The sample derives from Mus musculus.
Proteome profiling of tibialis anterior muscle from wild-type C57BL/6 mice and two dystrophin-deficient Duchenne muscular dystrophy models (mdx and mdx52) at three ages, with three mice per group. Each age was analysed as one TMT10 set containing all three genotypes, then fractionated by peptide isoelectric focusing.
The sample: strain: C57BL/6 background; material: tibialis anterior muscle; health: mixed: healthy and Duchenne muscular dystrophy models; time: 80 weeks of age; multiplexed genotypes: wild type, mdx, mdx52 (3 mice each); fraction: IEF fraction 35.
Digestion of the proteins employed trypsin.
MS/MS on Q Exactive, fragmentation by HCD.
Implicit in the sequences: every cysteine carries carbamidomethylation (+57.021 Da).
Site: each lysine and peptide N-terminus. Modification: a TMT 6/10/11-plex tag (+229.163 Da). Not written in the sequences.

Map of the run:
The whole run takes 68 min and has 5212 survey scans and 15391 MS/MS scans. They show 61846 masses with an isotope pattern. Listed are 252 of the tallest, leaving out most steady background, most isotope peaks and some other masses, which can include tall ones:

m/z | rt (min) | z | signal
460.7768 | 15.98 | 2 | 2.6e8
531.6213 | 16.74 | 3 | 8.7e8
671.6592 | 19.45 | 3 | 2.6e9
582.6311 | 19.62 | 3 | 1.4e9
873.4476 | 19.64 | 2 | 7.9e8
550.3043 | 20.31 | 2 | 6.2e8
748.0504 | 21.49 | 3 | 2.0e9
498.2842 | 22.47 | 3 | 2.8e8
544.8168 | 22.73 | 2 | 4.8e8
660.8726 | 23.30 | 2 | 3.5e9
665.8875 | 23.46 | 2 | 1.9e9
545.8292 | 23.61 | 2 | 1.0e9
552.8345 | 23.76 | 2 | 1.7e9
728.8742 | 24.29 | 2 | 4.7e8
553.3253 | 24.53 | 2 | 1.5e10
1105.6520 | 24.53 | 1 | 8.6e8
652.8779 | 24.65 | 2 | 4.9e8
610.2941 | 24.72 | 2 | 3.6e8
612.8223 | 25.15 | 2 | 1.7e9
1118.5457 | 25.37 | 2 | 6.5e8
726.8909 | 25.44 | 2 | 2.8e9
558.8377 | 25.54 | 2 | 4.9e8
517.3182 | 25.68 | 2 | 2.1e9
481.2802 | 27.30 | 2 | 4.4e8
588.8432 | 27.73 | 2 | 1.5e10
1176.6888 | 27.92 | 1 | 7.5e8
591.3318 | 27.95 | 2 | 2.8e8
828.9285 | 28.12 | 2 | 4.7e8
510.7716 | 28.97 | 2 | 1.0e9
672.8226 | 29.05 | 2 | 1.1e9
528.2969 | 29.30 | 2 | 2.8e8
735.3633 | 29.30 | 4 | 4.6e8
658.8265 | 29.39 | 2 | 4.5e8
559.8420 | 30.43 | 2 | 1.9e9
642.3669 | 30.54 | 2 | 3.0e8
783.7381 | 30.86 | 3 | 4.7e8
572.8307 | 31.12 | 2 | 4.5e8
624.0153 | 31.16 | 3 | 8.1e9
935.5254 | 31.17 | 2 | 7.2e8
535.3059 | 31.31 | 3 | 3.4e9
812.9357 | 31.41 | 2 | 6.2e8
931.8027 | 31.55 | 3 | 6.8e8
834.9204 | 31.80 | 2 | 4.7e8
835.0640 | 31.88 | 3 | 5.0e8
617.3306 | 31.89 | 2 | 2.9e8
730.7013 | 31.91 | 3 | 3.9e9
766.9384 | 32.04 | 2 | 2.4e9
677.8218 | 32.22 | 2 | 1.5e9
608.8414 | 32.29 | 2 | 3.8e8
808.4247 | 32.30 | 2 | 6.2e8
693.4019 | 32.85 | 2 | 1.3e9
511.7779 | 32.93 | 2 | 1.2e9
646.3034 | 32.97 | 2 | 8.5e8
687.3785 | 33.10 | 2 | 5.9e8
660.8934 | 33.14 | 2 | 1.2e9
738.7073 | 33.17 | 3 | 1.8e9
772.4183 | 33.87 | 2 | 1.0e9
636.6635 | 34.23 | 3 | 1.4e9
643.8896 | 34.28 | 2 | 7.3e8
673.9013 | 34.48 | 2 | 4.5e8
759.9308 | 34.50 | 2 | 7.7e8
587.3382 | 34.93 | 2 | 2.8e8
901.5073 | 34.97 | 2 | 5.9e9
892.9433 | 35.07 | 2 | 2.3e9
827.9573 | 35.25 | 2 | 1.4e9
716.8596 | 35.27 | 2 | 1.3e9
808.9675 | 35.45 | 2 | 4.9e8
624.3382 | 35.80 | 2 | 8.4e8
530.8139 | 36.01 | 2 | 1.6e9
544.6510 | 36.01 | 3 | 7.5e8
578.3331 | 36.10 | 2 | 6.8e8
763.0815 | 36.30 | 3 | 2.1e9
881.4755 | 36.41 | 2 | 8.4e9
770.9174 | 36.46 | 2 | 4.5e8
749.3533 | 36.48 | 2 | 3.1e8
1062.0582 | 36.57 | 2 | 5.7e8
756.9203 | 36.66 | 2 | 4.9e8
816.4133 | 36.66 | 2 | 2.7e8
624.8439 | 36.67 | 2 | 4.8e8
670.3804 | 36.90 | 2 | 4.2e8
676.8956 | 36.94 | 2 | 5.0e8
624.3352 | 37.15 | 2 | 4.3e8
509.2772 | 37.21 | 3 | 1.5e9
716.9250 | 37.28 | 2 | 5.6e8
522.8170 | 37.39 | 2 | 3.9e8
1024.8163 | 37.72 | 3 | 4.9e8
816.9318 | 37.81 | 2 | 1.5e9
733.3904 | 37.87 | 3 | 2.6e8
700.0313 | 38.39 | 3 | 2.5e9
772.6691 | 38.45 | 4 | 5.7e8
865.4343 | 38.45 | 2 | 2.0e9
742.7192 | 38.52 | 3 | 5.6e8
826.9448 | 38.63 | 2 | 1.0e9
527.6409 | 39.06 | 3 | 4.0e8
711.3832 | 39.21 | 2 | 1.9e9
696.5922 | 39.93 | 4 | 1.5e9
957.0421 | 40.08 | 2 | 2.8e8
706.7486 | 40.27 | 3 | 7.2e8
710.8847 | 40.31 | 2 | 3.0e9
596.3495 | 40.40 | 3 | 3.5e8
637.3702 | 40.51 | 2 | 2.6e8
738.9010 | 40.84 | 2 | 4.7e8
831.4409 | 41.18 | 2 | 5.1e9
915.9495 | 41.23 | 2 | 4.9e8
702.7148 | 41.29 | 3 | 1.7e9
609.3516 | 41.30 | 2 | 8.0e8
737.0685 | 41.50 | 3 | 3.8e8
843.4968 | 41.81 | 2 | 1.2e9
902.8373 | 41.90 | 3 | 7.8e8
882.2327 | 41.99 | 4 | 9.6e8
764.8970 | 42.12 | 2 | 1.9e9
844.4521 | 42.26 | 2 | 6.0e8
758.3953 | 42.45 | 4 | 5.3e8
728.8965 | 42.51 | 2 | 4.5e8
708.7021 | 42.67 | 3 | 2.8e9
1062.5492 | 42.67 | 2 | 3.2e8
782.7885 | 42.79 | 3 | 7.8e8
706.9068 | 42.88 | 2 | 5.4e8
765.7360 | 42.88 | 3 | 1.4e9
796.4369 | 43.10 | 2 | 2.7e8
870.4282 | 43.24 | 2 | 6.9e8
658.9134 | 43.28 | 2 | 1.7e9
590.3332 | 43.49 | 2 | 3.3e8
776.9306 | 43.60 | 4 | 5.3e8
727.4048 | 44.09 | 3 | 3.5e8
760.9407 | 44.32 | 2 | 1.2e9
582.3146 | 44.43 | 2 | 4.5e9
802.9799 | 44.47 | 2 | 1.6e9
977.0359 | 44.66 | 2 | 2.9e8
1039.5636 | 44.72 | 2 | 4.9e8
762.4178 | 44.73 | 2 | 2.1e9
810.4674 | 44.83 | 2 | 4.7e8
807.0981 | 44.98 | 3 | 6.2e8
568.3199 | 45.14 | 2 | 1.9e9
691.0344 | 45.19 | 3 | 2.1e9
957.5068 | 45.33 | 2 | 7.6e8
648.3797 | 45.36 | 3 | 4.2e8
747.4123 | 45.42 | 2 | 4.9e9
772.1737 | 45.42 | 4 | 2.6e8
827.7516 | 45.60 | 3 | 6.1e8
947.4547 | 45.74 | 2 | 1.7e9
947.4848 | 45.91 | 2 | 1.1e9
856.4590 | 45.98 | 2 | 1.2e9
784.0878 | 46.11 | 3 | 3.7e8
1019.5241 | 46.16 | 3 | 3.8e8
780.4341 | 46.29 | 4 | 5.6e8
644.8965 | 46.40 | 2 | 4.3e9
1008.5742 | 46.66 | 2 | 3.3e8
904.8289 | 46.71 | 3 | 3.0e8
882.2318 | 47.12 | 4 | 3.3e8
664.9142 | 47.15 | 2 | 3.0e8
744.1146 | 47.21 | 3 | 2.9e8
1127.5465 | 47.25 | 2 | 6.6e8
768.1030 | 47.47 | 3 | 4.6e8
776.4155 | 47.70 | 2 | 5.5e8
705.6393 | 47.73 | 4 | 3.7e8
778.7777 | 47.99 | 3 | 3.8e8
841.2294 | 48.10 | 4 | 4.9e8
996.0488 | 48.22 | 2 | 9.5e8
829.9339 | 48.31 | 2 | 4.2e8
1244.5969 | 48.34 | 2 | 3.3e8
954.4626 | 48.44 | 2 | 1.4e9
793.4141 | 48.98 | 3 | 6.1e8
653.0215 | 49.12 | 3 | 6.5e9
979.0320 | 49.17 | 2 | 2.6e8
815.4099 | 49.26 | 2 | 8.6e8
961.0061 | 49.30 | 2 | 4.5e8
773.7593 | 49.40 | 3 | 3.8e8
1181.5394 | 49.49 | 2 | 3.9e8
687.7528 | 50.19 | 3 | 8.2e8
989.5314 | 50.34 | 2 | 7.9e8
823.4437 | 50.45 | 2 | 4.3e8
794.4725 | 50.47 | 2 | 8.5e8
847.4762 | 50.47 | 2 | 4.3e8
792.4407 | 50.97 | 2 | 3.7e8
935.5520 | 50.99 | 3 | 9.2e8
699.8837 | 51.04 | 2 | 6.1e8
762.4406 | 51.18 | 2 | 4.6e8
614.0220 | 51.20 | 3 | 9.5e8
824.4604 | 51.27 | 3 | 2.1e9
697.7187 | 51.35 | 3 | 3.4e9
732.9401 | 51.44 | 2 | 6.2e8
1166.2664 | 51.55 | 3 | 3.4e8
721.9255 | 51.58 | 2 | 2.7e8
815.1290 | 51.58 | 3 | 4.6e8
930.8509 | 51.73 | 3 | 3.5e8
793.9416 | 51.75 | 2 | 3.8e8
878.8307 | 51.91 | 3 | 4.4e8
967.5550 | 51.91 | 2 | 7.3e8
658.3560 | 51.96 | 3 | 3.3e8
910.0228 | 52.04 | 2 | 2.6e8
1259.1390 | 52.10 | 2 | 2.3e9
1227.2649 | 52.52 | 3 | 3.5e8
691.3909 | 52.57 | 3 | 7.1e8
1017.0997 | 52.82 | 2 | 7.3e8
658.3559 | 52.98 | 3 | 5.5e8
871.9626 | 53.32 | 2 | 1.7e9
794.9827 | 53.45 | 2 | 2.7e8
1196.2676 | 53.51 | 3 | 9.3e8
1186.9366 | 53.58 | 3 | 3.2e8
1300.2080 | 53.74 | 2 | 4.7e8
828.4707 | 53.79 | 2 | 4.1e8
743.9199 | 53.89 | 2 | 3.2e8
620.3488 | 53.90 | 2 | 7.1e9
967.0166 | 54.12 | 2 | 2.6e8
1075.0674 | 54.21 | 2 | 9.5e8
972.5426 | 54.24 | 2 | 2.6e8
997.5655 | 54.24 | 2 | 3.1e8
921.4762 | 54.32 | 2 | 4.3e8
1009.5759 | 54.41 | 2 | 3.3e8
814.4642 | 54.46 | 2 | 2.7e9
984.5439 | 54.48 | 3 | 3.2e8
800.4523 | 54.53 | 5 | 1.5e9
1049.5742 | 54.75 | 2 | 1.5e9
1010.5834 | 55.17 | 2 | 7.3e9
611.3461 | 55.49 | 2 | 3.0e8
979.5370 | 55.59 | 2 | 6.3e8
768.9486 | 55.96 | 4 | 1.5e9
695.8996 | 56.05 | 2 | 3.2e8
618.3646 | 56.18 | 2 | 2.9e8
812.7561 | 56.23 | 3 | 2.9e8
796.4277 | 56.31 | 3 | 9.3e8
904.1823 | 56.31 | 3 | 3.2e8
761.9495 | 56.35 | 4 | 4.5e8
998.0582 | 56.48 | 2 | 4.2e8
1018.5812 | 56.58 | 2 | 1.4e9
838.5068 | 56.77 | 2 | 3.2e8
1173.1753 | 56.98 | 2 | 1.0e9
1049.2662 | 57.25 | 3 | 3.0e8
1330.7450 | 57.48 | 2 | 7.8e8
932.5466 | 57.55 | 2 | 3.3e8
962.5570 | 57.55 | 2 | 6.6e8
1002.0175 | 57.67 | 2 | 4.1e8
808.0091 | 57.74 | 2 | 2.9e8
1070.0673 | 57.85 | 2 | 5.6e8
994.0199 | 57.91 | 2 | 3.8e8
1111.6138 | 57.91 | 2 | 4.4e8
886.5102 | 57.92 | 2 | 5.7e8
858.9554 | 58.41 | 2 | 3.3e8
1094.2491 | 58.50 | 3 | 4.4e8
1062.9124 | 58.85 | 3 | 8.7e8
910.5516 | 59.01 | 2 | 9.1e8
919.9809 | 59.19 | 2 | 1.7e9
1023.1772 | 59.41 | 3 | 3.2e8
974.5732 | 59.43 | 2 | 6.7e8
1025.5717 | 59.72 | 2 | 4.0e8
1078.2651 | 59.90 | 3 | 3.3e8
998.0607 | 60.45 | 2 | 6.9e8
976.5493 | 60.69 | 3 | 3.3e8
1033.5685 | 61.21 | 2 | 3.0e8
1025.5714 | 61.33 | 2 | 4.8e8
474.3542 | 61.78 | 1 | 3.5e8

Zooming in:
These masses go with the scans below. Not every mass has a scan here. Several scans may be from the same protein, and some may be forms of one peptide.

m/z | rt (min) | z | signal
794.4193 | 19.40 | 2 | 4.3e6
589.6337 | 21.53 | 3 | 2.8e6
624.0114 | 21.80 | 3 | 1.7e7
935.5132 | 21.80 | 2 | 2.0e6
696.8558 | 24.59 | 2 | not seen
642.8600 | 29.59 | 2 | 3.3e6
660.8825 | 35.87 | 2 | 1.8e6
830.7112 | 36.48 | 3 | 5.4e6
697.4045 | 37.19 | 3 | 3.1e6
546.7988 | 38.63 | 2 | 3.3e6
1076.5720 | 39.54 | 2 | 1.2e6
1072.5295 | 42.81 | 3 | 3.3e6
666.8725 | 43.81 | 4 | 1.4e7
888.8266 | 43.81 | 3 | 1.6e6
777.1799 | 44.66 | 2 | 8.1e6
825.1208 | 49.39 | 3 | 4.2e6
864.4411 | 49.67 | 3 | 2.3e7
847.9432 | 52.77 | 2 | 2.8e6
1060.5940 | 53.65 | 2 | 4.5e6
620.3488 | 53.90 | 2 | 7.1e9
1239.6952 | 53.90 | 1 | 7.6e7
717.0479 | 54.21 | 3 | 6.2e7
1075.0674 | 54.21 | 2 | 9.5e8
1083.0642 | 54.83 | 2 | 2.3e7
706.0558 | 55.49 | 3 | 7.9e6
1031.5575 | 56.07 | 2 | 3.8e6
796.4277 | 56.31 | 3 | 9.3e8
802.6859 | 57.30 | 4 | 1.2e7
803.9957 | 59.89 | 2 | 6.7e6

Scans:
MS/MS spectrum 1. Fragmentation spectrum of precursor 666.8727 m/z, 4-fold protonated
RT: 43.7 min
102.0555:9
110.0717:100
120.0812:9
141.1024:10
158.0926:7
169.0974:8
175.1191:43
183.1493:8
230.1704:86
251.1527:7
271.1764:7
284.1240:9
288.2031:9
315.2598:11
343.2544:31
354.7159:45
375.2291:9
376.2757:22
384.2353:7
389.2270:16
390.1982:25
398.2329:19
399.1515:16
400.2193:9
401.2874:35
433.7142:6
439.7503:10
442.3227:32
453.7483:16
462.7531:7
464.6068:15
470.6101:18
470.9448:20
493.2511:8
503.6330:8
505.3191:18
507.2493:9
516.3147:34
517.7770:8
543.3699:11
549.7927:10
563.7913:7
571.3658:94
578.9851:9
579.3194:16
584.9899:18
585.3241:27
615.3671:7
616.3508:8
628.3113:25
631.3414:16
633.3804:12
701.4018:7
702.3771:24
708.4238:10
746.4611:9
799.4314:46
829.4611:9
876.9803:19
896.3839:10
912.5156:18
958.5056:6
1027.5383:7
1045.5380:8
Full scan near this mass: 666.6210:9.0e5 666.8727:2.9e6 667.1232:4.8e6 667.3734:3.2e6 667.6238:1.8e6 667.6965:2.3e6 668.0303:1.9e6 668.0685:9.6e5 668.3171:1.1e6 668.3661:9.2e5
Rank 1: LVEHSEQKVEDLPADDILR
Confidence in the match: near certain, 99%
From: Dysferlin (Dysf, Q9ESD7)
Peak labels: 175.12 y1 | 288.20 y2 | 401.29 y3 | 516.31 y4 | 631.34 y5 | 702.38 y6 | 799.43 y7 | 400.22 y7(2+) | 912.52 y8 | 1027.54 y9 | 343.25 b1 | 442.32 b2 | 571.37 b3 | 708.42 b4 | 354.72 b4(2+) | 398.23 b5(2+) | 462.75 b6(2+) | 470.61 b8(3+) | 503.63 b9(3+) | 876.98 b11(2+) | 584.99 b11(3+) | 158.09 y1-NH3 | 271.18 y2-NH3 | 389.23 b5-H2O(2+) | 453.75 b6-H2O(2+) | 517.78 b7-H2O(2+) | 315.26 a1 | 543.37 a3 | 141.10 PA-CO internal | 169.10 PA internal | 284.12 PAD internal | 399.15 PADD internal | 615.37 EQK internal | 701.40 KVED internal | 102.06 imm E | 110.07 imm H | 230.17 tag ion | 470.94 b8(3+) 13C | 585.32 b11(3+) 13C

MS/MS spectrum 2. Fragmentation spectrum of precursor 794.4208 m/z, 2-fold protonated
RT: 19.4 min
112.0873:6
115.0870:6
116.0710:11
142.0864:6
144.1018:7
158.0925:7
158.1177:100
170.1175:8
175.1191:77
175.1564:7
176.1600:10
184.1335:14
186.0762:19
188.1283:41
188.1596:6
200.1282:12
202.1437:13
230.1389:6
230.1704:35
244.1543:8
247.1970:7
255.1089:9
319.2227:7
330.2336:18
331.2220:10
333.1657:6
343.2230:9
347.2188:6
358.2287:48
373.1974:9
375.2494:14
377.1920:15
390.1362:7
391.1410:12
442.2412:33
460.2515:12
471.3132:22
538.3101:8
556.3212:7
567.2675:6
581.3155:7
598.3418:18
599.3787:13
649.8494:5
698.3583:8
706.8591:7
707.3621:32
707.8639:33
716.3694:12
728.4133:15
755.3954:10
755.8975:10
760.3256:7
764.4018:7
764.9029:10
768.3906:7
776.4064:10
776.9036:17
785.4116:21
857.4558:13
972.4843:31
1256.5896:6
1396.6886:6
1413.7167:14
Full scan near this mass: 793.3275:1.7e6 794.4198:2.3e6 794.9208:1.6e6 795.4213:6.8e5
Rank 1: QLQEEDRGIDR
Confidence in the match: near certain, 99%
From: Calcium uniporter protein, mitochondrial (Mcu, Q3UMR5)
Peak labels: 175.12 y1 | 460.25 y4 | 358.23 b1 | 471.31 b2 | 728.41 b4 | 857.46 b5 | 972.48 b6 | 649.85 b9(2+) | 1413.72 b10 | 707.36 b10(2+) | 158.09 y1-NH3 | 442.24 y4-H2O | 598.34 y5-H2O | 1396.69 b10-NH3 | 698.36 b10-H2O(2+) | 330.23 a1 | 785.41 p-H2O(2+) | 112.09 imm R-NH3 | 230.17 tag ion | 707.86 b10(2+) 13C

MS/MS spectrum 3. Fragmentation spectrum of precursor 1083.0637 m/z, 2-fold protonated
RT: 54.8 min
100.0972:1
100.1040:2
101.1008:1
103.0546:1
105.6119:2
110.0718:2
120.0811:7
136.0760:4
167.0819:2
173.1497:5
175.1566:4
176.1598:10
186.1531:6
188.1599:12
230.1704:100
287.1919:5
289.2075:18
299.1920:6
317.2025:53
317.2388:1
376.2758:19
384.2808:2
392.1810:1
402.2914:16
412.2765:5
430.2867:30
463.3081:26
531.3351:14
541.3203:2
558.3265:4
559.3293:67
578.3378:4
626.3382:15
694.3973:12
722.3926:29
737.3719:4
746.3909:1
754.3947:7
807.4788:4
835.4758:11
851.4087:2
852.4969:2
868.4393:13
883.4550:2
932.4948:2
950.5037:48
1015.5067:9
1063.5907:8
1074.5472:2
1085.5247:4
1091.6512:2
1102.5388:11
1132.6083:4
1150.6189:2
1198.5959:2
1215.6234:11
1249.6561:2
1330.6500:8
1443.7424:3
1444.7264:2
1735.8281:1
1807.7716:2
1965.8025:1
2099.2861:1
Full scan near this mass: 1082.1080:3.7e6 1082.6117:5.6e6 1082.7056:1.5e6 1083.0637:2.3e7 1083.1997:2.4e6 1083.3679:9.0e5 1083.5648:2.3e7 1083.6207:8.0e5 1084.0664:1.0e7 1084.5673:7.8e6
Rank 1: SLEYLDLSFNQM(diox)SK
Confidence in the match: very likely, 90%
From: Lumican (Lum, P51885)
Peak labels: 376.28 y1 | 463.31 y2 | 626.34 y3 | 754.39 y4 | 868.44 y5 | 1015.51 y6 | 1102.54 y7 | 1215.62 y8 | 1330.65 y9 | 1443.74 y10 | 1735.83 y12 | 317.20 b1 | 430.29 b2 | 559.33 b3 | 722.39 b4 | 835.48 b5 | 950.50 b6 | 1063.59 b7 | 1150.62 b8 | 737.37 y4-NH3 | 851.41 y5-NH3 | 1198.60 y8-NH3 | 412.28 b2-H2O | 541.32 b3-H2O | 932.49 b6-H2O | 1132.61 b8-H2O | 289.21 a1 | 402.29 a2 | 531.34 a3 | 694.40 a4 | 807.48 a5 | 1074.55 p-NH3(2+) | 392.18 YLD internal | 120.08 imm F | 136.08 imm Y | 230.17 tag ion

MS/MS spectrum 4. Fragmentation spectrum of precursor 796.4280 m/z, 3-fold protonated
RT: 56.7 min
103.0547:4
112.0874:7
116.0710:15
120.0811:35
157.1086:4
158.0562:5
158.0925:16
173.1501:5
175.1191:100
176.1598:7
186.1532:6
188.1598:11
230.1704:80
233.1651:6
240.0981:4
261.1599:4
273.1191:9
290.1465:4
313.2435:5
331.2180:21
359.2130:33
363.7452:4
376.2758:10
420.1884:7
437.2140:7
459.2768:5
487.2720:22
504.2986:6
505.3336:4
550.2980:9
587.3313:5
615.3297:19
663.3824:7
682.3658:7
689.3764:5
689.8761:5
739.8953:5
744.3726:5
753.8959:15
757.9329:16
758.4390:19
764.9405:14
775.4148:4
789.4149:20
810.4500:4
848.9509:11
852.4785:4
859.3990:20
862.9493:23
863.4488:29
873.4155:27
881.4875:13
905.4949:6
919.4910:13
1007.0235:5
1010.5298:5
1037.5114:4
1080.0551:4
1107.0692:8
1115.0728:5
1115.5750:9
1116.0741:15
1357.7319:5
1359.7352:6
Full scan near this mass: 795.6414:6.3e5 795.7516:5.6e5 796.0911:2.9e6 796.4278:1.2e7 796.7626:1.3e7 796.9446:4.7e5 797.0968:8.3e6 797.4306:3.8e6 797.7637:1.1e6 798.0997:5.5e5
Rank 1: unassigned

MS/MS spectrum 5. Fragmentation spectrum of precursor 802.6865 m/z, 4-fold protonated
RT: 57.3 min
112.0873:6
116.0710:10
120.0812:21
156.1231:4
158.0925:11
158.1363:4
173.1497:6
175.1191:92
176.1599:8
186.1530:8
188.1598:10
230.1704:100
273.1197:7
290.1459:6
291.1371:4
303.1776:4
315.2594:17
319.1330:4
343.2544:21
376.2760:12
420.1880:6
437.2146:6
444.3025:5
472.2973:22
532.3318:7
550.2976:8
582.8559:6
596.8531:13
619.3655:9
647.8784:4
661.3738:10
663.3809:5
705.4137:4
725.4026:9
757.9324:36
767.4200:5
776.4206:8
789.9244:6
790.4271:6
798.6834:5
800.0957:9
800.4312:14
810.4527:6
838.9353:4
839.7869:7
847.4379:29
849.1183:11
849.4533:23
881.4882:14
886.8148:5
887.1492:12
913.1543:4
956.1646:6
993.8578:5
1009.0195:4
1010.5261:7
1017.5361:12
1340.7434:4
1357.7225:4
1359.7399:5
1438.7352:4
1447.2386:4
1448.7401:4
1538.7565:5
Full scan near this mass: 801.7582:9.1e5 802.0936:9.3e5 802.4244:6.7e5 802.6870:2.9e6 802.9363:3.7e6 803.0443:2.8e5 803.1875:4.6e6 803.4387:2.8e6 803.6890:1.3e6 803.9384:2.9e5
Rank 1: IEFSKEQ(deam)QEDFKEAFLLFDR
Confidence in the match: very likely, 90%
Lower-ranked matches: IEFSKEQQ(deam)EDFKEAFLLFDR (long shot, 10%)
From: Myosin light chain 1/3, skeletal muscle isoform (Myl1, P05977)
Peak labels for the first candidate: 175.12 y1 | 290.15 y2 | 437.21 y3 | 550.30 y4 | 663.38 y5 | 810.45 y6 | 881.49 y7 | 1010.53 y8 | 757.93 y10(2+) | 343.25 b1 | 472.30 b2 | 619.37 b3 | 532.33 b5(2+) | 596.85 b6(2+) | 661.37 b7(2+) | 725.40 b8(2+) | 789.92 b9(2+) | 847.44 b10(2+) | 776.42 b13(3+) | 800.10 b14(3+) | 849.12 b15(3+) | 886.81 b16(3+) | 158.09 y1-NH3 | 273.12 y2-NH3 | 420.19 y3-NH3 | 315.26 a1 | 444.30 a2 | 705.41 FKEA internal | 112.09 imm R-NH3 | 120.08 imm F | 230.17 tag ion | 790.43 b9(2+) 13C | 800.43 b14(3+) 13C | 849.45 b15(3+) 13C | 887.15 b16(3+) 13C

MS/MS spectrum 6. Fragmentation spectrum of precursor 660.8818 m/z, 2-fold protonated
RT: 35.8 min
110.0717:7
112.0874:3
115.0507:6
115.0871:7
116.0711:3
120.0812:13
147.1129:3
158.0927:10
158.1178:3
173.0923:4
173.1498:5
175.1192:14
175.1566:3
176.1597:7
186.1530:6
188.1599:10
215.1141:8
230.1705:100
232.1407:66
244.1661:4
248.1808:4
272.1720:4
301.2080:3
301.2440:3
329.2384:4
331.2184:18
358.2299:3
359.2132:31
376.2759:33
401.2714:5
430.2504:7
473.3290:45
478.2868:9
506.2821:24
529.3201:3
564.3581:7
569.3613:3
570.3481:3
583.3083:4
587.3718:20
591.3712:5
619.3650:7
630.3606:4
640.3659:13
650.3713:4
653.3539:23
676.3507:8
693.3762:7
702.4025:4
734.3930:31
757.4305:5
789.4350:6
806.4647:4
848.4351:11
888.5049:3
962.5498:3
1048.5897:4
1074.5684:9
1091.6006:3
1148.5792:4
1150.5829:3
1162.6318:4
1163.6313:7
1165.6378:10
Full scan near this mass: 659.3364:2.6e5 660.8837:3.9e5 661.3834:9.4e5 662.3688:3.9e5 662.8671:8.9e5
Rank 1: EFIDNPK
Confidence in the match: near certain, 99%
From: Mitochondrial chaperone BCS1 (Bcs1l, Q9CZP5)
Peak labels: 376.28 y1 | 473.33 y2 | 587.37 y3 | 702.40 y4 | 962.55 y6 | 359.21 b1 | 506.28 b2 | 619.37 b3 | 734.39 b4 | 848.44 b5 | 569.36 y3-H2O | 570.35 y3-NH3 | 331.22 a1 | 478.29 a2 | 591.37 a3 | 120.08 imm F | 230.17 tag ion

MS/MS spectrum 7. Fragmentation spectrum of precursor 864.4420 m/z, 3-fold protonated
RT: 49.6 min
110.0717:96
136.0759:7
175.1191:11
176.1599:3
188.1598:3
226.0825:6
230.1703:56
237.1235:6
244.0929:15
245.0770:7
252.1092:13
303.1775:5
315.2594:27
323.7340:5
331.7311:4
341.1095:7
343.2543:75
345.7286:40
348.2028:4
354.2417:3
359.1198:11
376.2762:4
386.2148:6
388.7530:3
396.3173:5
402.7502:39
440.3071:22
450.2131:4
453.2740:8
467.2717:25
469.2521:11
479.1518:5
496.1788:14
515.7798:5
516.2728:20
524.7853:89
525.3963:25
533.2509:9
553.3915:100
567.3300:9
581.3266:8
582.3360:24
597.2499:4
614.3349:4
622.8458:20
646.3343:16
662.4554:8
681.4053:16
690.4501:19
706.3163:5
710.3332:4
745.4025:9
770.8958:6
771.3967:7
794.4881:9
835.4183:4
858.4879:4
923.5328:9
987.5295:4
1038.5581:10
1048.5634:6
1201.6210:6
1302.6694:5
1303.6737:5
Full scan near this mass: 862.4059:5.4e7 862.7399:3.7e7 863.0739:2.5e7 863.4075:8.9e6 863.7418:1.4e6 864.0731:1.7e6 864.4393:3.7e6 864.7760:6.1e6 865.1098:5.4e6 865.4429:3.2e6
Rank 1: IPIHNEDITYDELVLM(ox)M(ox)QR
Confidence in the match: near certain, 99%
From: TFG protein (Tfg, Q9Z1A1)
Peak labels: 175.12 y1 | 303.18 y2 | 450.21 y3 | 597.25 y4 | 710.33 y5 | 343.25 b1 | 440.31 b2 | 553.39 b3 | 690.45 b4 | 345.73 b4(2+) | 402.75 b5(2+) | 467.27 b6(2+) | 1048.56 b7 | 524.79 b7(2+) | 581.33 b8(2+) | 770.90 b11(2+) | 835.42 b12(2+) | 386.21 y3-CH4SO | 533.25 y4-CH4SO | 646.33 y5-CH4SO | 745.40 y6-CH4SO | 858.49 y7-CH4SO | 987.53 y8-CH4SO | 515.78 b7-H2O(2+) | 516.27 b7-NH3(2+) | 622.85 b9-H2O(2+) | 315.26 a1 | 525.40 a3 | 662.46 a4 | 226.08 NE-H2O internal | 244.09 NE internal | 245.08 ED internal | 252.11 HN internal | 341.11 NED-H2O internal | 348.20 PIH internal | 359.12 NED internal | 496.18 HNED internal | 706.32 PIHNED internal | 110.07 imm H | 136.08 imm Y | 230.17 tag ion | 771.40 b11(2+) 13C

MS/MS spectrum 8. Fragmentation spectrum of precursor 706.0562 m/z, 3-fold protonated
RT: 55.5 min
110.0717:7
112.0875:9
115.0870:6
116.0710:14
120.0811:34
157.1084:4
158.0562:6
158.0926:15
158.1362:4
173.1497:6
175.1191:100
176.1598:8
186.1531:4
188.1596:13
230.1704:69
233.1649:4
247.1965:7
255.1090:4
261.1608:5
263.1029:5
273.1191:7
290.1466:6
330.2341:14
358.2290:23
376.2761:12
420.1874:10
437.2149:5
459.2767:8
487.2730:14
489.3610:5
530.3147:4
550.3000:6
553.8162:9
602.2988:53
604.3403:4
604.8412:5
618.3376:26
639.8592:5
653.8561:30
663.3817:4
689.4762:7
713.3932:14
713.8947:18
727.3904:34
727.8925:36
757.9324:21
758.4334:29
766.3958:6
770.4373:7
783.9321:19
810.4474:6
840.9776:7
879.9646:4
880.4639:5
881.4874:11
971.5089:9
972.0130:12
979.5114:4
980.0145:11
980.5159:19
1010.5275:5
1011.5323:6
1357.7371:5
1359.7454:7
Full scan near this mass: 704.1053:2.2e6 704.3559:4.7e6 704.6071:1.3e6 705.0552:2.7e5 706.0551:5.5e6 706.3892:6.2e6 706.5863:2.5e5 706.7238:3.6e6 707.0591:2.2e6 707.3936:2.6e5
Against scan 5, this peptide measures about 1091.57 Da lighter. The peaks in common include that scan's y2, y3, y4, y5, y6, y7, y8 and y10(2+).
Rank 1: QEDFKEAFLLFDR
Confidence in the match: near certain, 99%
From: Myosin light chain 1/3, skeletal muscle isoform (Myl1, P05977)
Peak labels: 175.12 y1 | 290.15 y2 | 437.21 y3 | 550.30 y4 | 663.38 y5 | 810.45 y6 | 881.49 y7 | 1010.53 y8 | 757.93 y10(2+) | 879.96 y12(2+) | 358.23 b1 | 487.27 b2 | 602.30 b3 | 553.82 b5(2+) | 618.34 b6(2+) | 653.86 b7(2+) | 727.39 b8(2+) | 783.93 b9(2+) | 157.11 y1-H2O | 158.09 y1-NH3 | 273.12 y2-NH3 | 420.19 y3-NH3 | 330.23 a1 | 459.28 a2 | 233.16 FL-CO internal | 261.16 FL internal | 263.10 DF internal | 112.09 imm R-NH3 | 120.08 imm F | 230.17 tag ion | 727.89 b8(2+) 13C | 758.43 y10(2+) 13C | 880.46 y12(2+) 13C | 1011.53 y8 13C

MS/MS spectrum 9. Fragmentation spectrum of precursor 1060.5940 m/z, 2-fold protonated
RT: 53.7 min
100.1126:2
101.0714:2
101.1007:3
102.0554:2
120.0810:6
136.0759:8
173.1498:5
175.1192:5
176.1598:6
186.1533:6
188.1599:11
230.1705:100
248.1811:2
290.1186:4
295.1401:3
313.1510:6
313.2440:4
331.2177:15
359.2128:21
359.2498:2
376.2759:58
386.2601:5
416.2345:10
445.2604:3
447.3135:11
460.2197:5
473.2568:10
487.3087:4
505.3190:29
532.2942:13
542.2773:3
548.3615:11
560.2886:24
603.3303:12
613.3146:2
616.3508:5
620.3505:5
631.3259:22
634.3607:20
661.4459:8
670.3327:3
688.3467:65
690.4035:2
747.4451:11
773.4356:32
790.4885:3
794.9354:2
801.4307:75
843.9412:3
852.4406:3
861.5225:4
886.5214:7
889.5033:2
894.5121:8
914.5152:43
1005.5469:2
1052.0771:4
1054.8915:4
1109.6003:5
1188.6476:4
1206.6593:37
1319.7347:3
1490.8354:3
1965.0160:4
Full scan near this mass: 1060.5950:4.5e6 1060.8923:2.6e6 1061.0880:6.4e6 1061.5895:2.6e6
Rank 1: EGGSAGLIPSQFLEEK
Confidence in the match: very likely, 90%
From: Protein PALS2 (Pals2, Q9JLB0)
Peak labels: 376.28 y1 | 505.32 y2 | 634.36 y3 | 747.45 y4 | 894.51 y5 | 1109.60 y7 | 1206.66 y8 | 1319.73 y9 | 359.21 b1 | 416.23 b2 | 473.26 b3 | 560.29 b4 | 631.33 b5 | 688.35 b6 | 801.43 b7 | 914.52 b8 | 359.25 y1-NH3 | 487.31 y2-H2O | 616.35 y3-H2O | 1005.55 y6-NH3 | 1188.65 y8-H2O | 542.28 b4-H2O | 613.31 b5-H2O | 670.33 b6-H2O | 331.22 a1 | 445.26 a3 | 532.29 a4 | 603.33 a5 | 773.44 a7 | 886.52 a8 | 1052.08 p-NH3(2+) | 295.14 PSQ-H2O internal | 313.15 PSQ internal | 460.22 PSQF internal | 101.07 imm Q | 102.06 imm E | 120.08 imm F | 230.17 tag ion

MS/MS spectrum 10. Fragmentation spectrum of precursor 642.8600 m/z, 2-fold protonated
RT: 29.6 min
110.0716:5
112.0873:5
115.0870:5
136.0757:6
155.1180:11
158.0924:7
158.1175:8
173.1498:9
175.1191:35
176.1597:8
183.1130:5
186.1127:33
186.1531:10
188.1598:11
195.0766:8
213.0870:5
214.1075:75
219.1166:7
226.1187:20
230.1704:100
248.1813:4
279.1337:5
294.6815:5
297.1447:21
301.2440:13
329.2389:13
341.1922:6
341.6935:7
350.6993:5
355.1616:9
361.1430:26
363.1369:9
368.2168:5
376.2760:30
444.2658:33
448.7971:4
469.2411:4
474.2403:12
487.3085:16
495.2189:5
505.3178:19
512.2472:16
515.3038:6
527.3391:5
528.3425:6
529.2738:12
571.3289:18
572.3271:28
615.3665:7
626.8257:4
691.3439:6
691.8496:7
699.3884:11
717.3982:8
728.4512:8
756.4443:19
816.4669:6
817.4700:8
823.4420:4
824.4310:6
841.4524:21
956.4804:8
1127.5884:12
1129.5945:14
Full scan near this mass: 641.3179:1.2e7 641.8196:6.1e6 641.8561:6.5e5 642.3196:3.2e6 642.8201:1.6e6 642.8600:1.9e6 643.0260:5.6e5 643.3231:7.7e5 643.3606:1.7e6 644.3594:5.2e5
Rank 1: VDQALPQER
Confidence in the match: near certain, 98%
From: Disco interacting protein 2 homolog C (Dip2c, E9PWR4)
Peak labels: 175.12 y1 | 529.27 y4 | 841.45 y7 | 956.48 y8 | 329.24 b1 | 444.27 b2 | 572.33 b3 | 756.44 b5 | 158.09 y1-NH3 | 512.25 y4-NH3 | 823.44 y7-H2O | 824.43 y7-NH3 | 301.24 a1 | 728.45 a5 | 355.16 PQE internal | 112.09 imm R-NH3 | 230.17 tag ion

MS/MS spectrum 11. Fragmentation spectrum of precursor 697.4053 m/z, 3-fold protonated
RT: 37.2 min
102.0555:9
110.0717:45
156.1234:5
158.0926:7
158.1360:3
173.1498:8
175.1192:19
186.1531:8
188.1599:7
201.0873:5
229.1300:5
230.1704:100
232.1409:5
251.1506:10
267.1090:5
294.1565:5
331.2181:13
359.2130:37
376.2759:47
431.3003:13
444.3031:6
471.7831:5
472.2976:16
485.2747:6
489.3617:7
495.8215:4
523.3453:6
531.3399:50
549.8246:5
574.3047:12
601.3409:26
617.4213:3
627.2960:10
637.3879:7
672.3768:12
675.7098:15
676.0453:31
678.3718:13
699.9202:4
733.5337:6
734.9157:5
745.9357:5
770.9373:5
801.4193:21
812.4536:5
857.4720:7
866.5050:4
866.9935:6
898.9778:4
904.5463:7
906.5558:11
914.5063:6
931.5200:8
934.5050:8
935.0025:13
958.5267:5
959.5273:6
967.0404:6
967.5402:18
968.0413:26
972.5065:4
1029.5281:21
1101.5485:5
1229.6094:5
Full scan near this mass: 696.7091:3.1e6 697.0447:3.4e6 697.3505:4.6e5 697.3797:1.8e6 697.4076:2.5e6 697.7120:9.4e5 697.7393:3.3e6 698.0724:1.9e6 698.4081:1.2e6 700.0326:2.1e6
Rank 1: ELEAELDAEQKK
Confidence in the match: near certain, 99%
From: Myosin-7B (Myh7b, A2AQP0)
Peak labels: 376.28 y1 | 733.53 y2 | 431.30 y3(2+) | 495.82 y4(2+) | 531.34 y5(2+) | 866.51 y11(2+) | 359.21 b1 | 472.30 b2 | 601.34 b3 | 672.38 b4 | 801.42 b5 | 914.51 b6 | 1029.53 b7 | 1229.61 b9 | 331.22 a1 | 444.30 a2 | 102.06 imm E | 230.17 tag ion

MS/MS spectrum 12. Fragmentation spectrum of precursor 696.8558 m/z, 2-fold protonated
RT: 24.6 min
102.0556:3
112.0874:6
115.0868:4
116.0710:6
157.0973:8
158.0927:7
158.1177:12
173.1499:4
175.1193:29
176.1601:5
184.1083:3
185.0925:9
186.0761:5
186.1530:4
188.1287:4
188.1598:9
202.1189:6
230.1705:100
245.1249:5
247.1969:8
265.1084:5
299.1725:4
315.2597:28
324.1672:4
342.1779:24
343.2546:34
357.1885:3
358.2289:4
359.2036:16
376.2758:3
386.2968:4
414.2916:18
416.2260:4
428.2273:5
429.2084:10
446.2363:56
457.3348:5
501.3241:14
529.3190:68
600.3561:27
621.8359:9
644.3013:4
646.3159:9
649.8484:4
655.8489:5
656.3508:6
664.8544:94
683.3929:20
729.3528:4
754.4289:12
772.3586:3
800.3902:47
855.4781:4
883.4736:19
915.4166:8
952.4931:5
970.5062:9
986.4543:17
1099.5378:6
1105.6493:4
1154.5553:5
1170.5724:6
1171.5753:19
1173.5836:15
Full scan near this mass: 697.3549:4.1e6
Rank 1: LADAM(ox)AESPSR
Confidence in the match: near certain, 99%
From: BCAS3 microtubule associated cell migration factor (Bcas3, Q8CCN5)
Peak labels: 175.12 y1 | 359.20 y3 | 446.24 y4 | 646.32 y6 | 343.25 b1 | 414.29 b2 | 529.32 b3 | 600.36 b4 | 158.09 y1-NH3 | 245.12 y2-NH3 | 342.18 y3-NH3 | 428.23 y4-H2O | 429.21 y4-NH3 | 729.35 y7-CH4SO | 800.39 y8-CH4SO | 915.42 y9-CH4SO | 986.45 y10-CH4SO | 683.39 b5-CH4SO | 754.43 b6-CH4SO | 883.47 b7-CH4SO | 970.51 b8-CH4SO | 315.26 a1 | 386.30 a2 | 501.32 a3 | 664.85 p-CH4SO(2+) | 102.06 imm E | 112.09 imm R-NH3 | 230.17 tag ion

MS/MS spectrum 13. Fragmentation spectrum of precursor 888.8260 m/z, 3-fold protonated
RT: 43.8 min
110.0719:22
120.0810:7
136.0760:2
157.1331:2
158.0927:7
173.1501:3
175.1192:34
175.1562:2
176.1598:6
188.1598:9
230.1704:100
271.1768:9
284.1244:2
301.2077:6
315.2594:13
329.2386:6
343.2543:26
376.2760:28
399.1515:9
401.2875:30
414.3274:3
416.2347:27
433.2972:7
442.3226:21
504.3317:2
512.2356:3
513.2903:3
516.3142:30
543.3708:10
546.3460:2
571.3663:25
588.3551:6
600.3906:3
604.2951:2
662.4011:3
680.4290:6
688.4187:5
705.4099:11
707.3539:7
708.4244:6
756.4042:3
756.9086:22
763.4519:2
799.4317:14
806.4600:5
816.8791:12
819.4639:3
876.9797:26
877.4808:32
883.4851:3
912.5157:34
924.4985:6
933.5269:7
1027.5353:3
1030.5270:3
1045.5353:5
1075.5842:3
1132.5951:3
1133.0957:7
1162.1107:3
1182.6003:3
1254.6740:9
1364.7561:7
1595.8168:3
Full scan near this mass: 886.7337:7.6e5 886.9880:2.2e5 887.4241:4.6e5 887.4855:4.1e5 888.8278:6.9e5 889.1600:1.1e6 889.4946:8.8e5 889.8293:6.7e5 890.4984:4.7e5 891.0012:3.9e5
Same neutral mass as scan 1, in a different charge state and at about the same time. Recurring here: that scan's b4, b11(2+), y1, y3, y4, y7, y8 and y9.
Rank 1: LVEHSEQKVEDLPADDILR
Confidence in the match: near certain, 99%
From: Dysferlin (Dysf, Q9ESD7)
Peak labels: 175.12 y1 | 401.29 y3 | 516.31 y4 | 799.43 y7 | 912.52 y8 | 1027.54 y9 | 343.25 b1 | 442.32 b2 | 571.37 b3 | 708.42 b4 | 924.50 b6 | 705.41 b8(2+) | 819.46 b10(2+) | 876.98 b11(2+) | 933.53 b12(2+) | 1132.60 b16(2+) | 158.09 y1-NH3 | 271.18 y2-NH3 | 315.26 a1 | 414.33 a2 | 543.37 a3 | 680.43 a4 | 284.12 PAD internal | 399.15 PADD internal | 512.24 PADDI internal | 110.07 imm H | 230.17 tag ion | 877.48 b11(2+) 13C | 1133.10 b16(2+) 13C

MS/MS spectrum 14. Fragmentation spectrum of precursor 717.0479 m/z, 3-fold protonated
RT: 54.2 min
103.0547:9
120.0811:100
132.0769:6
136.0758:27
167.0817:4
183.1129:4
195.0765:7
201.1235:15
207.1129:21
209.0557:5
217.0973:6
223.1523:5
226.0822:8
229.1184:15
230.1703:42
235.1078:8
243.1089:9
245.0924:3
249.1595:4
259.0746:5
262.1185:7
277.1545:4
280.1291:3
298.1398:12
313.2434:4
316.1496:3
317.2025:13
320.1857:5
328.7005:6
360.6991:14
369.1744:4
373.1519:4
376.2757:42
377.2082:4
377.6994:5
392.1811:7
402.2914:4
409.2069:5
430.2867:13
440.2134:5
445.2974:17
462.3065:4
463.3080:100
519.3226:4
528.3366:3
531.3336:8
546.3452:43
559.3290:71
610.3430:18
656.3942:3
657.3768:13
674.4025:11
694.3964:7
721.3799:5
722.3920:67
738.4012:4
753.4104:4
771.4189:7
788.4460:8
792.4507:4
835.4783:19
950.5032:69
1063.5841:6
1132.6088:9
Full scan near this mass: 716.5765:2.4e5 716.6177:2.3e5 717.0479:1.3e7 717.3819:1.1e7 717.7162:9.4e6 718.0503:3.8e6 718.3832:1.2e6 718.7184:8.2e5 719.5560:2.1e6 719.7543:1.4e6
Relative to scan 3, this peptide measures about 15.99 Da lighter. Recurring here: that scan's b2, b3, b4, b5, b6, b7, y1 and y2. Shifted by that mass: that scan's y3 to 610.34, y4 to 738.40.
Rank 1: SLEYLDLSFNQM(ox)SK
Confidence in the match: near certain, 99%
From: Lumican (Lum, P51885)
Peak labels: 376.28 y1 | 463.31 y2 | 610.34 y3 | 738.40 y4 | 317.20 b1 | 430.29 b2 | 559.33 b3 | 722.39 b4 | 835.48 b5 | 950.50 b6 | 1063.58 b7 | 445.30 y2-H2O | 223.15 y2-H2O(2+) | 546.35 y3-CH4SO | 674.40 y4-CH4SO | 721.38 y4-NH3 | 360.70 y4-H2O(2+) | 788.45 y5-CH4SO | 1132.61 b8-H2O | 402.29 a2 | 531.33 a3 | 694.40 a4 | 183.11 LS-H2O internal | 201.12 LS internal | 207.11 SF-CO internal | 217.10 SF-H2O internal | 229.12 LD internal | 235.11 SF internal | 243.11 NQ internal | 249.16 YL-CO internal | 262.12 FN internal | 277.15 YL internal | 298.14 DLS-H2O internal | 316.15 DLS internal | 392.18 YLD internal | 120.08 imm F | 136.08 imm Y | 230.17 tag ion

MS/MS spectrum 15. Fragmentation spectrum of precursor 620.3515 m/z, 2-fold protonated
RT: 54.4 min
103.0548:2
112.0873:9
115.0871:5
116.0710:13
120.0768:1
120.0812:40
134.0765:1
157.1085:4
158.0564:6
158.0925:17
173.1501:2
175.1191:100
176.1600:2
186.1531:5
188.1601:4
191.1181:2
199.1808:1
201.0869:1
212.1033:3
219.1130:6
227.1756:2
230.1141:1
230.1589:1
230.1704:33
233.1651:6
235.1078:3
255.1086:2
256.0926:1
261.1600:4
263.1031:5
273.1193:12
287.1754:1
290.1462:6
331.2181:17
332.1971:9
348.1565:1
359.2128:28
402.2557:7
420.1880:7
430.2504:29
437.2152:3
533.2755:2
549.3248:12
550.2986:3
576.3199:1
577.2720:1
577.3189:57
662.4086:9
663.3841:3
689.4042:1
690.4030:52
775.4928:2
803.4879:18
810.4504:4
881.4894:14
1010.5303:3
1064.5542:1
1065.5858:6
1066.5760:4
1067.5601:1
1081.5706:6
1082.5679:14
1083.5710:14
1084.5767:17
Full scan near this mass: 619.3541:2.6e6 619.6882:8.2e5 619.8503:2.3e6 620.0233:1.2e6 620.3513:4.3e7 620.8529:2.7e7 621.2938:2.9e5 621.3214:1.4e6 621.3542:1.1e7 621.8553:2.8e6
Against scan 8, this peptide measures about 876.46 Da lighter. Shared peaks include scan 8's y1, y2, y3, y4, y5, y6 and y7.
Rank 1: EAFLLFDR
Confidence in the match: near certain, 99%
From: Myosin light chain 1/3, skeletal muscle isoform (Myl1, P05977) (or a close relative)
Peak labels: 175.12 y1 | 290.15 y2 | 437.22 y3 | 550.30 y4 | 663.38 y5 | 332.20 y5(2+) | 810.45 y6 | 881.49 y7 | 359.21 b1 | 430.25 b2 | 577.32 b3 | 690.40 b4 | 803.49 b5 | 1065.59 b7 | 157.11 y1-H2O | 158.09 y1-NH3 | 273.12 y2-NH3 | 420.19 y3-NH3 | 533.28 y4-NH3 | 331.22 a1 | 402.26 a2 | 549.32 a3 | 662.41 a4 | 775.49 a5 | 191.12 AF-CO internal | 199.18 LL-CO internal | 219.11 AF internal | 227.18 LL internal | 233.17 FL-CO internal | 235.11 FD-CO internal | 261.16 FL internal | 263.10 FD internal | 112.09 imm R-NH3 | 120.08 imm F | 230.17 tag ion

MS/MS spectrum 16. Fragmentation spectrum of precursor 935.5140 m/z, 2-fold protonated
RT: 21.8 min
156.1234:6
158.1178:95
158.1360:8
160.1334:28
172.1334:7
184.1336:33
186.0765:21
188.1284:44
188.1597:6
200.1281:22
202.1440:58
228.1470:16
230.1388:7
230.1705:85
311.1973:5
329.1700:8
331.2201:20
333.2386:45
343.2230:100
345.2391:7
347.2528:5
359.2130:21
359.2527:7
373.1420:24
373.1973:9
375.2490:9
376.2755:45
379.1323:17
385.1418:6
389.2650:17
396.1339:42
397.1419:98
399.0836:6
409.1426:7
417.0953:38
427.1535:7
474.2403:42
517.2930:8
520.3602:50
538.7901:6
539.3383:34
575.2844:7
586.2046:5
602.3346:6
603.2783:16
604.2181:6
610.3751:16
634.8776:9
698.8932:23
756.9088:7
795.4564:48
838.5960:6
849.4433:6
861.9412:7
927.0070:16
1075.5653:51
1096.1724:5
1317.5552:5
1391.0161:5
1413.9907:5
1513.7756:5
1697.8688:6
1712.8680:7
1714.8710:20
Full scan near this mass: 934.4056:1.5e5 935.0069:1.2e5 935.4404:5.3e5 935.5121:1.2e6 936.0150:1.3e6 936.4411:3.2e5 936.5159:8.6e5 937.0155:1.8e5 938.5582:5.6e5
Rank 1: EDEKDGQAYK
Confidence in the match: near certain, 99%
From: Protein PALS2 (Pals2, Q9JLB0)
Peak labels: 376.28 y1 | 539.34 y2 | 610.38 y3 | 795.46 y5 | 698.89 y8(2+) | 359.21 b1 | 474.24 b2 | 603.28 b3 | 1075.57 b5 | 359.25 y1-NH3 | 331.22 a1 | 575.28 a3 | 927.01 p-NH3(2+) | 602.33 DEK internal | 230.17 tag ion

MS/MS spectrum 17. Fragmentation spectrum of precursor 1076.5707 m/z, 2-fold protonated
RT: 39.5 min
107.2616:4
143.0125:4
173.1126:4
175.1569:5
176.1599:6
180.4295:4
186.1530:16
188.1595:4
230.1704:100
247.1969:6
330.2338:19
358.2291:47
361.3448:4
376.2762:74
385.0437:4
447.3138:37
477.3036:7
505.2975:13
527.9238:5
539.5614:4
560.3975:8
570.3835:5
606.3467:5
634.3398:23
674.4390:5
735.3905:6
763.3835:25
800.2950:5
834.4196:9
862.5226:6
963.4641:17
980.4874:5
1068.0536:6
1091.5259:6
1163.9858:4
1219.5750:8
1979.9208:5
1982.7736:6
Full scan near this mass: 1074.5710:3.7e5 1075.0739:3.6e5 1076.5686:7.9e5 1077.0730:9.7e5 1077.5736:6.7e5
Rank 1: QFEEAEQQASTNLAK
Confidence in the match: near certain, 99%
From: Myosin-7B (Myh7b, A2AQP0)
Peak labels: 376.28 y1 | 447.31 y2 | 560.40 y3 | 674.44 y4 | 862.52 y6 | 358.23 b1 | 505.30 b2 | 634.34 b3 | 763.38 b4 | 834.42 b5 | 963.46 b6 | 1091.53 b7 | 1219.58 b8 | 330.23 a1 | 477.30 a2 | 606.35 a3 | 735.39 a4 | 1068.05 p-NH3(2+) | 230.17 tag ion

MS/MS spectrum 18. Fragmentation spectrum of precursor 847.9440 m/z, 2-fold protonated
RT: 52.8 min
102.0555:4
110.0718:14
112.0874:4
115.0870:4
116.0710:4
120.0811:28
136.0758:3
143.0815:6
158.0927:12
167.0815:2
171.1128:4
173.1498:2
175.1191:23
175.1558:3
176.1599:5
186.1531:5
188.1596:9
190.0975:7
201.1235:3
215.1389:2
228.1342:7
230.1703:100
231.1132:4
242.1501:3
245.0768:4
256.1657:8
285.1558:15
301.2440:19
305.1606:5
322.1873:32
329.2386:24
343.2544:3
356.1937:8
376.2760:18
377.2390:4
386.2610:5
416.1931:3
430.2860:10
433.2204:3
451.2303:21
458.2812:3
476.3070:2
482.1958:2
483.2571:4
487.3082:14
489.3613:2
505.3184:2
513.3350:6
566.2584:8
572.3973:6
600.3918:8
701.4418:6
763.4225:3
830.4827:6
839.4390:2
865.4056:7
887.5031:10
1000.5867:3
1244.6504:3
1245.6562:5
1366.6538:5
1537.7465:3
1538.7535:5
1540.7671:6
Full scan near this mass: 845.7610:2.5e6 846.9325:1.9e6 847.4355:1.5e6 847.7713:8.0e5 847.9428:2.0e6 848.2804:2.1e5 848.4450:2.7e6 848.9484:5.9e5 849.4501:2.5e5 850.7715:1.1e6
Rank 1: VTGLTEGLEDEFR
Confidence in the match: likely, 75%
Peak labels: 175.12 y1 | 322.19 y2 | 451.23 y3 | 566.26 y4 | 865.41 y7 | 1366.65 y12 | 329.24 b1 | 430.29 b2 | 487.31 b3 | 600.39 b4 | 701.44 b5 | 830.48 b6 | 887.50 b7 | 1000.59 b8 | 1244.65 b10 | 158.09 y1-NH3 | 305.16 y2-NH3 | 433.22 y3-H2O | 301.24 a1 | 572.40 a4 | 839.44 p-NH3(2+) | 171.11 GL internal | 215.14 LT internal | 245.08 ED internal | 102.06 imm E | 112.09 imm R-NH3 | 120.08 imm F | 230.17 tag ion

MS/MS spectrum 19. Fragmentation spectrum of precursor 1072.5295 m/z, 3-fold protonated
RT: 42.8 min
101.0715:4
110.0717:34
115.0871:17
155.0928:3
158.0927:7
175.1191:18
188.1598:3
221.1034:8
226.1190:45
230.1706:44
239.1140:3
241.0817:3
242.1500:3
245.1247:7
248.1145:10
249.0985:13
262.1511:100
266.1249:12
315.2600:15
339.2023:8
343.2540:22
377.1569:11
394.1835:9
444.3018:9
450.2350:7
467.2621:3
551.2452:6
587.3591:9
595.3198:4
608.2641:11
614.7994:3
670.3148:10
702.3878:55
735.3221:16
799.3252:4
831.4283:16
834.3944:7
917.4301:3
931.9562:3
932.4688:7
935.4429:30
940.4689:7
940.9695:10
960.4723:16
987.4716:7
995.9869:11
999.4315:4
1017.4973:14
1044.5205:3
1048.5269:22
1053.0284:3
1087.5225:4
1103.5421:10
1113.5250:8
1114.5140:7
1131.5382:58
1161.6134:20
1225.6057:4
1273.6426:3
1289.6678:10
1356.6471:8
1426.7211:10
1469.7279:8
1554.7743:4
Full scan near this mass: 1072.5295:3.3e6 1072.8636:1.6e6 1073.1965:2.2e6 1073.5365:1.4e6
Rank 1: LTE(me)DEEGNPQLQQHQLITVTM(ox)SSDSR
Confidence in the match: very likely, 90%
From: Pyruvate dehydrogenase protein X component, mitochondrial (Pdhx, Q8BKZ9)
Peak labels: 175.12 y1 | 262.15 y2 | 551.25 y5 | 799.33 y7 | 999.43 y9 | 1225.61 y11 | 343.25 b1 | 444.30 b2 | 587.36 b3 | 702.39 b4 | 831.43 b5 | 960.47 b6 | 1017.50 b7 | 1131.54 b8 | 1356.65 b10 | 1469.73 b11 | 931.96 b14(2+) | 995.99 b15(2+) | 158.09 y1-NH3 | 245.12 y2-NH3 | 735.32 y7-CH4SO | 834.39 y8-CH4SO | 935.44 y9-CH4SO | 1048.53 y10-CH4SO | 1161.61 y11-CH4SO | 1289.67 y12-CH4SO | 1426.72 y13-CH4SO | 1113.53 b8-H2O | 1114.51 b8-NH3 | 987.47 b15-NH3(2+) | 315.26 a1 | 1103.54 a8 | 226.12 PQ internal | 242.15 QL internal | 266.12 QH internal | 339.20 PQL internal | 394.18 QQH internal | 467.26 PQLQ internal | 595.32 PQLQQ internal | 101.07 imm Q | 110.07 imm H | 230.17 tag ion

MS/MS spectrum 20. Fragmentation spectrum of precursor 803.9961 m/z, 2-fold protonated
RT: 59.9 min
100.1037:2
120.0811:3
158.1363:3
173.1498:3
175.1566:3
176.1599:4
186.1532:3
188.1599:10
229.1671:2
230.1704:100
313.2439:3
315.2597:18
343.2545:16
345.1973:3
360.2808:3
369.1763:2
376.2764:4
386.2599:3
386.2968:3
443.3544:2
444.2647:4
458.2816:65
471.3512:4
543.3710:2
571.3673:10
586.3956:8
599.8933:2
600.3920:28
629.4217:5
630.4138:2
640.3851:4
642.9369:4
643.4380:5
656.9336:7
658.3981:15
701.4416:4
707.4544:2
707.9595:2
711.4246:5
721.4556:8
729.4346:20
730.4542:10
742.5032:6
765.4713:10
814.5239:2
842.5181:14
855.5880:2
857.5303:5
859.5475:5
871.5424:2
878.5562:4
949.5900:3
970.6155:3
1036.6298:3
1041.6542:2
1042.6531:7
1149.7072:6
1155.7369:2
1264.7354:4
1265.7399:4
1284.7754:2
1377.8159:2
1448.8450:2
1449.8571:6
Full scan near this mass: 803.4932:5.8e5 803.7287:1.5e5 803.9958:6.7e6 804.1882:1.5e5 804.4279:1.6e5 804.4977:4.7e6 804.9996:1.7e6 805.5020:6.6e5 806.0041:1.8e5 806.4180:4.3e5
Rank 1: IDLSAIKIEF
Confidence in the match: near certain, 99%
From: Myosin light chain 1/3, skeletal muscle isoform (Myl1, P05977)
Peak labels: 765.47 y4 | 878.56 y5 | 949.59 y6 | 1036.63 y7 | 1149.71 y8 | 1264.74 y9 | 343.25 b1 | 458.28 b2 | 571.37 b3 | 658.40 b4 | 729.43 b5 | 842.52 b6 | 600.39 b7(2+) | 656.93 b8(2+) | 721.46 b9(2+) | 640.39 b4-H2O | 711.42 b5-H2O | 315.26 a1 | 543.37 a3 | 701.44 a5 | 814.52 a6 | 443.35 IK-CO internal | 471.35 IK internal | 629.42 SAIK internal | 120.08 imm F | 230.17 tag ion | 1265.74 y9 13C

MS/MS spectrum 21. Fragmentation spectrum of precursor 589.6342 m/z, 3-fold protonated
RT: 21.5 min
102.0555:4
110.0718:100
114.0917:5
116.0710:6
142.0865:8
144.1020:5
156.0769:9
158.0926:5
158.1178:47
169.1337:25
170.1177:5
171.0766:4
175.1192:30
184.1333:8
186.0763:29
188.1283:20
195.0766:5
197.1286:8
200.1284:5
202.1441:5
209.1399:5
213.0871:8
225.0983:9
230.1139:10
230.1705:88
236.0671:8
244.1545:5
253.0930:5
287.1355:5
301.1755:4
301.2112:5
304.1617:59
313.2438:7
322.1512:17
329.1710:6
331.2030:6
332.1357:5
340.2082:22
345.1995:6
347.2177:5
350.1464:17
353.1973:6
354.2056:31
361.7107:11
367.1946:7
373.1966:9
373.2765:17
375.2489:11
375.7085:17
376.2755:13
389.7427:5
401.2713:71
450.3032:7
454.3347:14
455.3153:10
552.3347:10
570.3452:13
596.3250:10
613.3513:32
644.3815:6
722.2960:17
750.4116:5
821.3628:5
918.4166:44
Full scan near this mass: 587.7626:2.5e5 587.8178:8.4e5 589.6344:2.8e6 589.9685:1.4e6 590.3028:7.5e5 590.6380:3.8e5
Rank 1: not identified

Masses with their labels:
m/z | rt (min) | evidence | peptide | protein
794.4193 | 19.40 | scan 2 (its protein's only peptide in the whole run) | QLQEEDRGIDR | Mcu (rests on one peptide)
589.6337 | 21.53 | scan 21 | unknown | -
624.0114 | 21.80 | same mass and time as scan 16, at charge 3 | EDEKDGQAYK | Pals2
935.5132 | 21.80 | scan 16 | EDEKDGQAYK | Pals2
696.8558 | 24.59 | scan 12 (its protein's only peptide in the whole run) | LADAM(ox)AESPSR | Bcas3 (rests on one peptide)
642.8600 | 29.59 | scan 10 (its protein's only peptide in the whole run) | VDQALPQER | Dip2c (rests on one peptide)
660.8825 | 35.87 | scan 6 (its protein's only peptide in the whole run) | EFIDNPK | Bcs1l (rests on one peptide)
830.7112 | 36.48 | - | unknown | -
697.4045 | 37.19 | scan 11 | ELEAELDAEQKK | Myh7b
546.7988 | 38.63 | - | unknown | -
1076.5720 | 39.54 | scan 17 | QFEEAEQQASTNLAK | Myh7b
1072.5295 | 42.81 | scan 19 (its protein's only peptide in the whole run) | LTE(me)DEEGNPQLQQHQLITVTM(ox)SSDSR | Pdhx (rests on one peptide)
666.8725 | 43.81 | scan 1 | LVEHSEQKVEDLPADDILR | Dysf
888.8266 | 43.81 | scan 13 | LVEHSEQKVEDLPADDILR | Dysf
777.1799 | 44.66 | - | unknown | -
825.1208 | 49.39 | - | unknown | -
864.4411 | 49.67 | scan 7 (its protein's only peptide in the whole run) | IPIHNEDITYDELVLM(ox)M(ox)QR | Tfg (rests on one peptide)
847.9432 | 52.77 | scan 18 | VTGLTEGLEDEFR (uncertain) | -
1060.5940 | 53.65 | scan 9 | EGGSAGLIPSQFLEEK | Pals2
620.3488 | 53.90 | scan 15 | EAFLLFDR | Myl1 (or a close relative)
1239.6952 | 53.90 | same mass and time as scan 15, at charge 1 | EAFLLFDR | Myl1 (or a close relative)
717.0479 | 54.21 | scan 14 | SLEYLDLSFNQM(ox)SK | Lum
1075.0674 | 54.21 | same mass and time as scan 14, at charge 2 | SLEYLDLSFNQM(ox)SK | Lum
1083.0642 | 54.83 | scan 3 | SLEYLDLSFNQM(diox)SK | Lum
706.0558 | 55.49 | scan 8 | QEDFKEAFLLFDR | Myl1
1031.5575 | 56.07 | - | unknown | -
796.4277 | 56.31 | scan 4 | unknown | -
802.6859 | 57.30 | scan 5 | IEFSKEQ(deam)QEDFKEAFLLFDR (site uncertain) | Myl1
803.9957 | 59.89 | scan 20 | IDLSAIKIEF | Myl1

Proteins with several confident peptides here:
- Scans 5, 8, 15 and 20: 4 peptides of Myosin light chain 1/3, skeletal muscle isoform (Myl1, P05977). These scans cover residues 32-58 of its 188 residues. 1 of the peptides could also come from a close relative.
- Scans 9 and 16: 2 peptides of Protein PALS2 (Pals2, Q9JLB0). These scans cover residues 280-295 and 392-401 of its 553 residues.
- Scans 11 and 17: 2 peptides of Myosin-7B (Myh7b, A2AQP0). These scans cover residues 1828-1839 and 1888-1902 of its 1941 residues.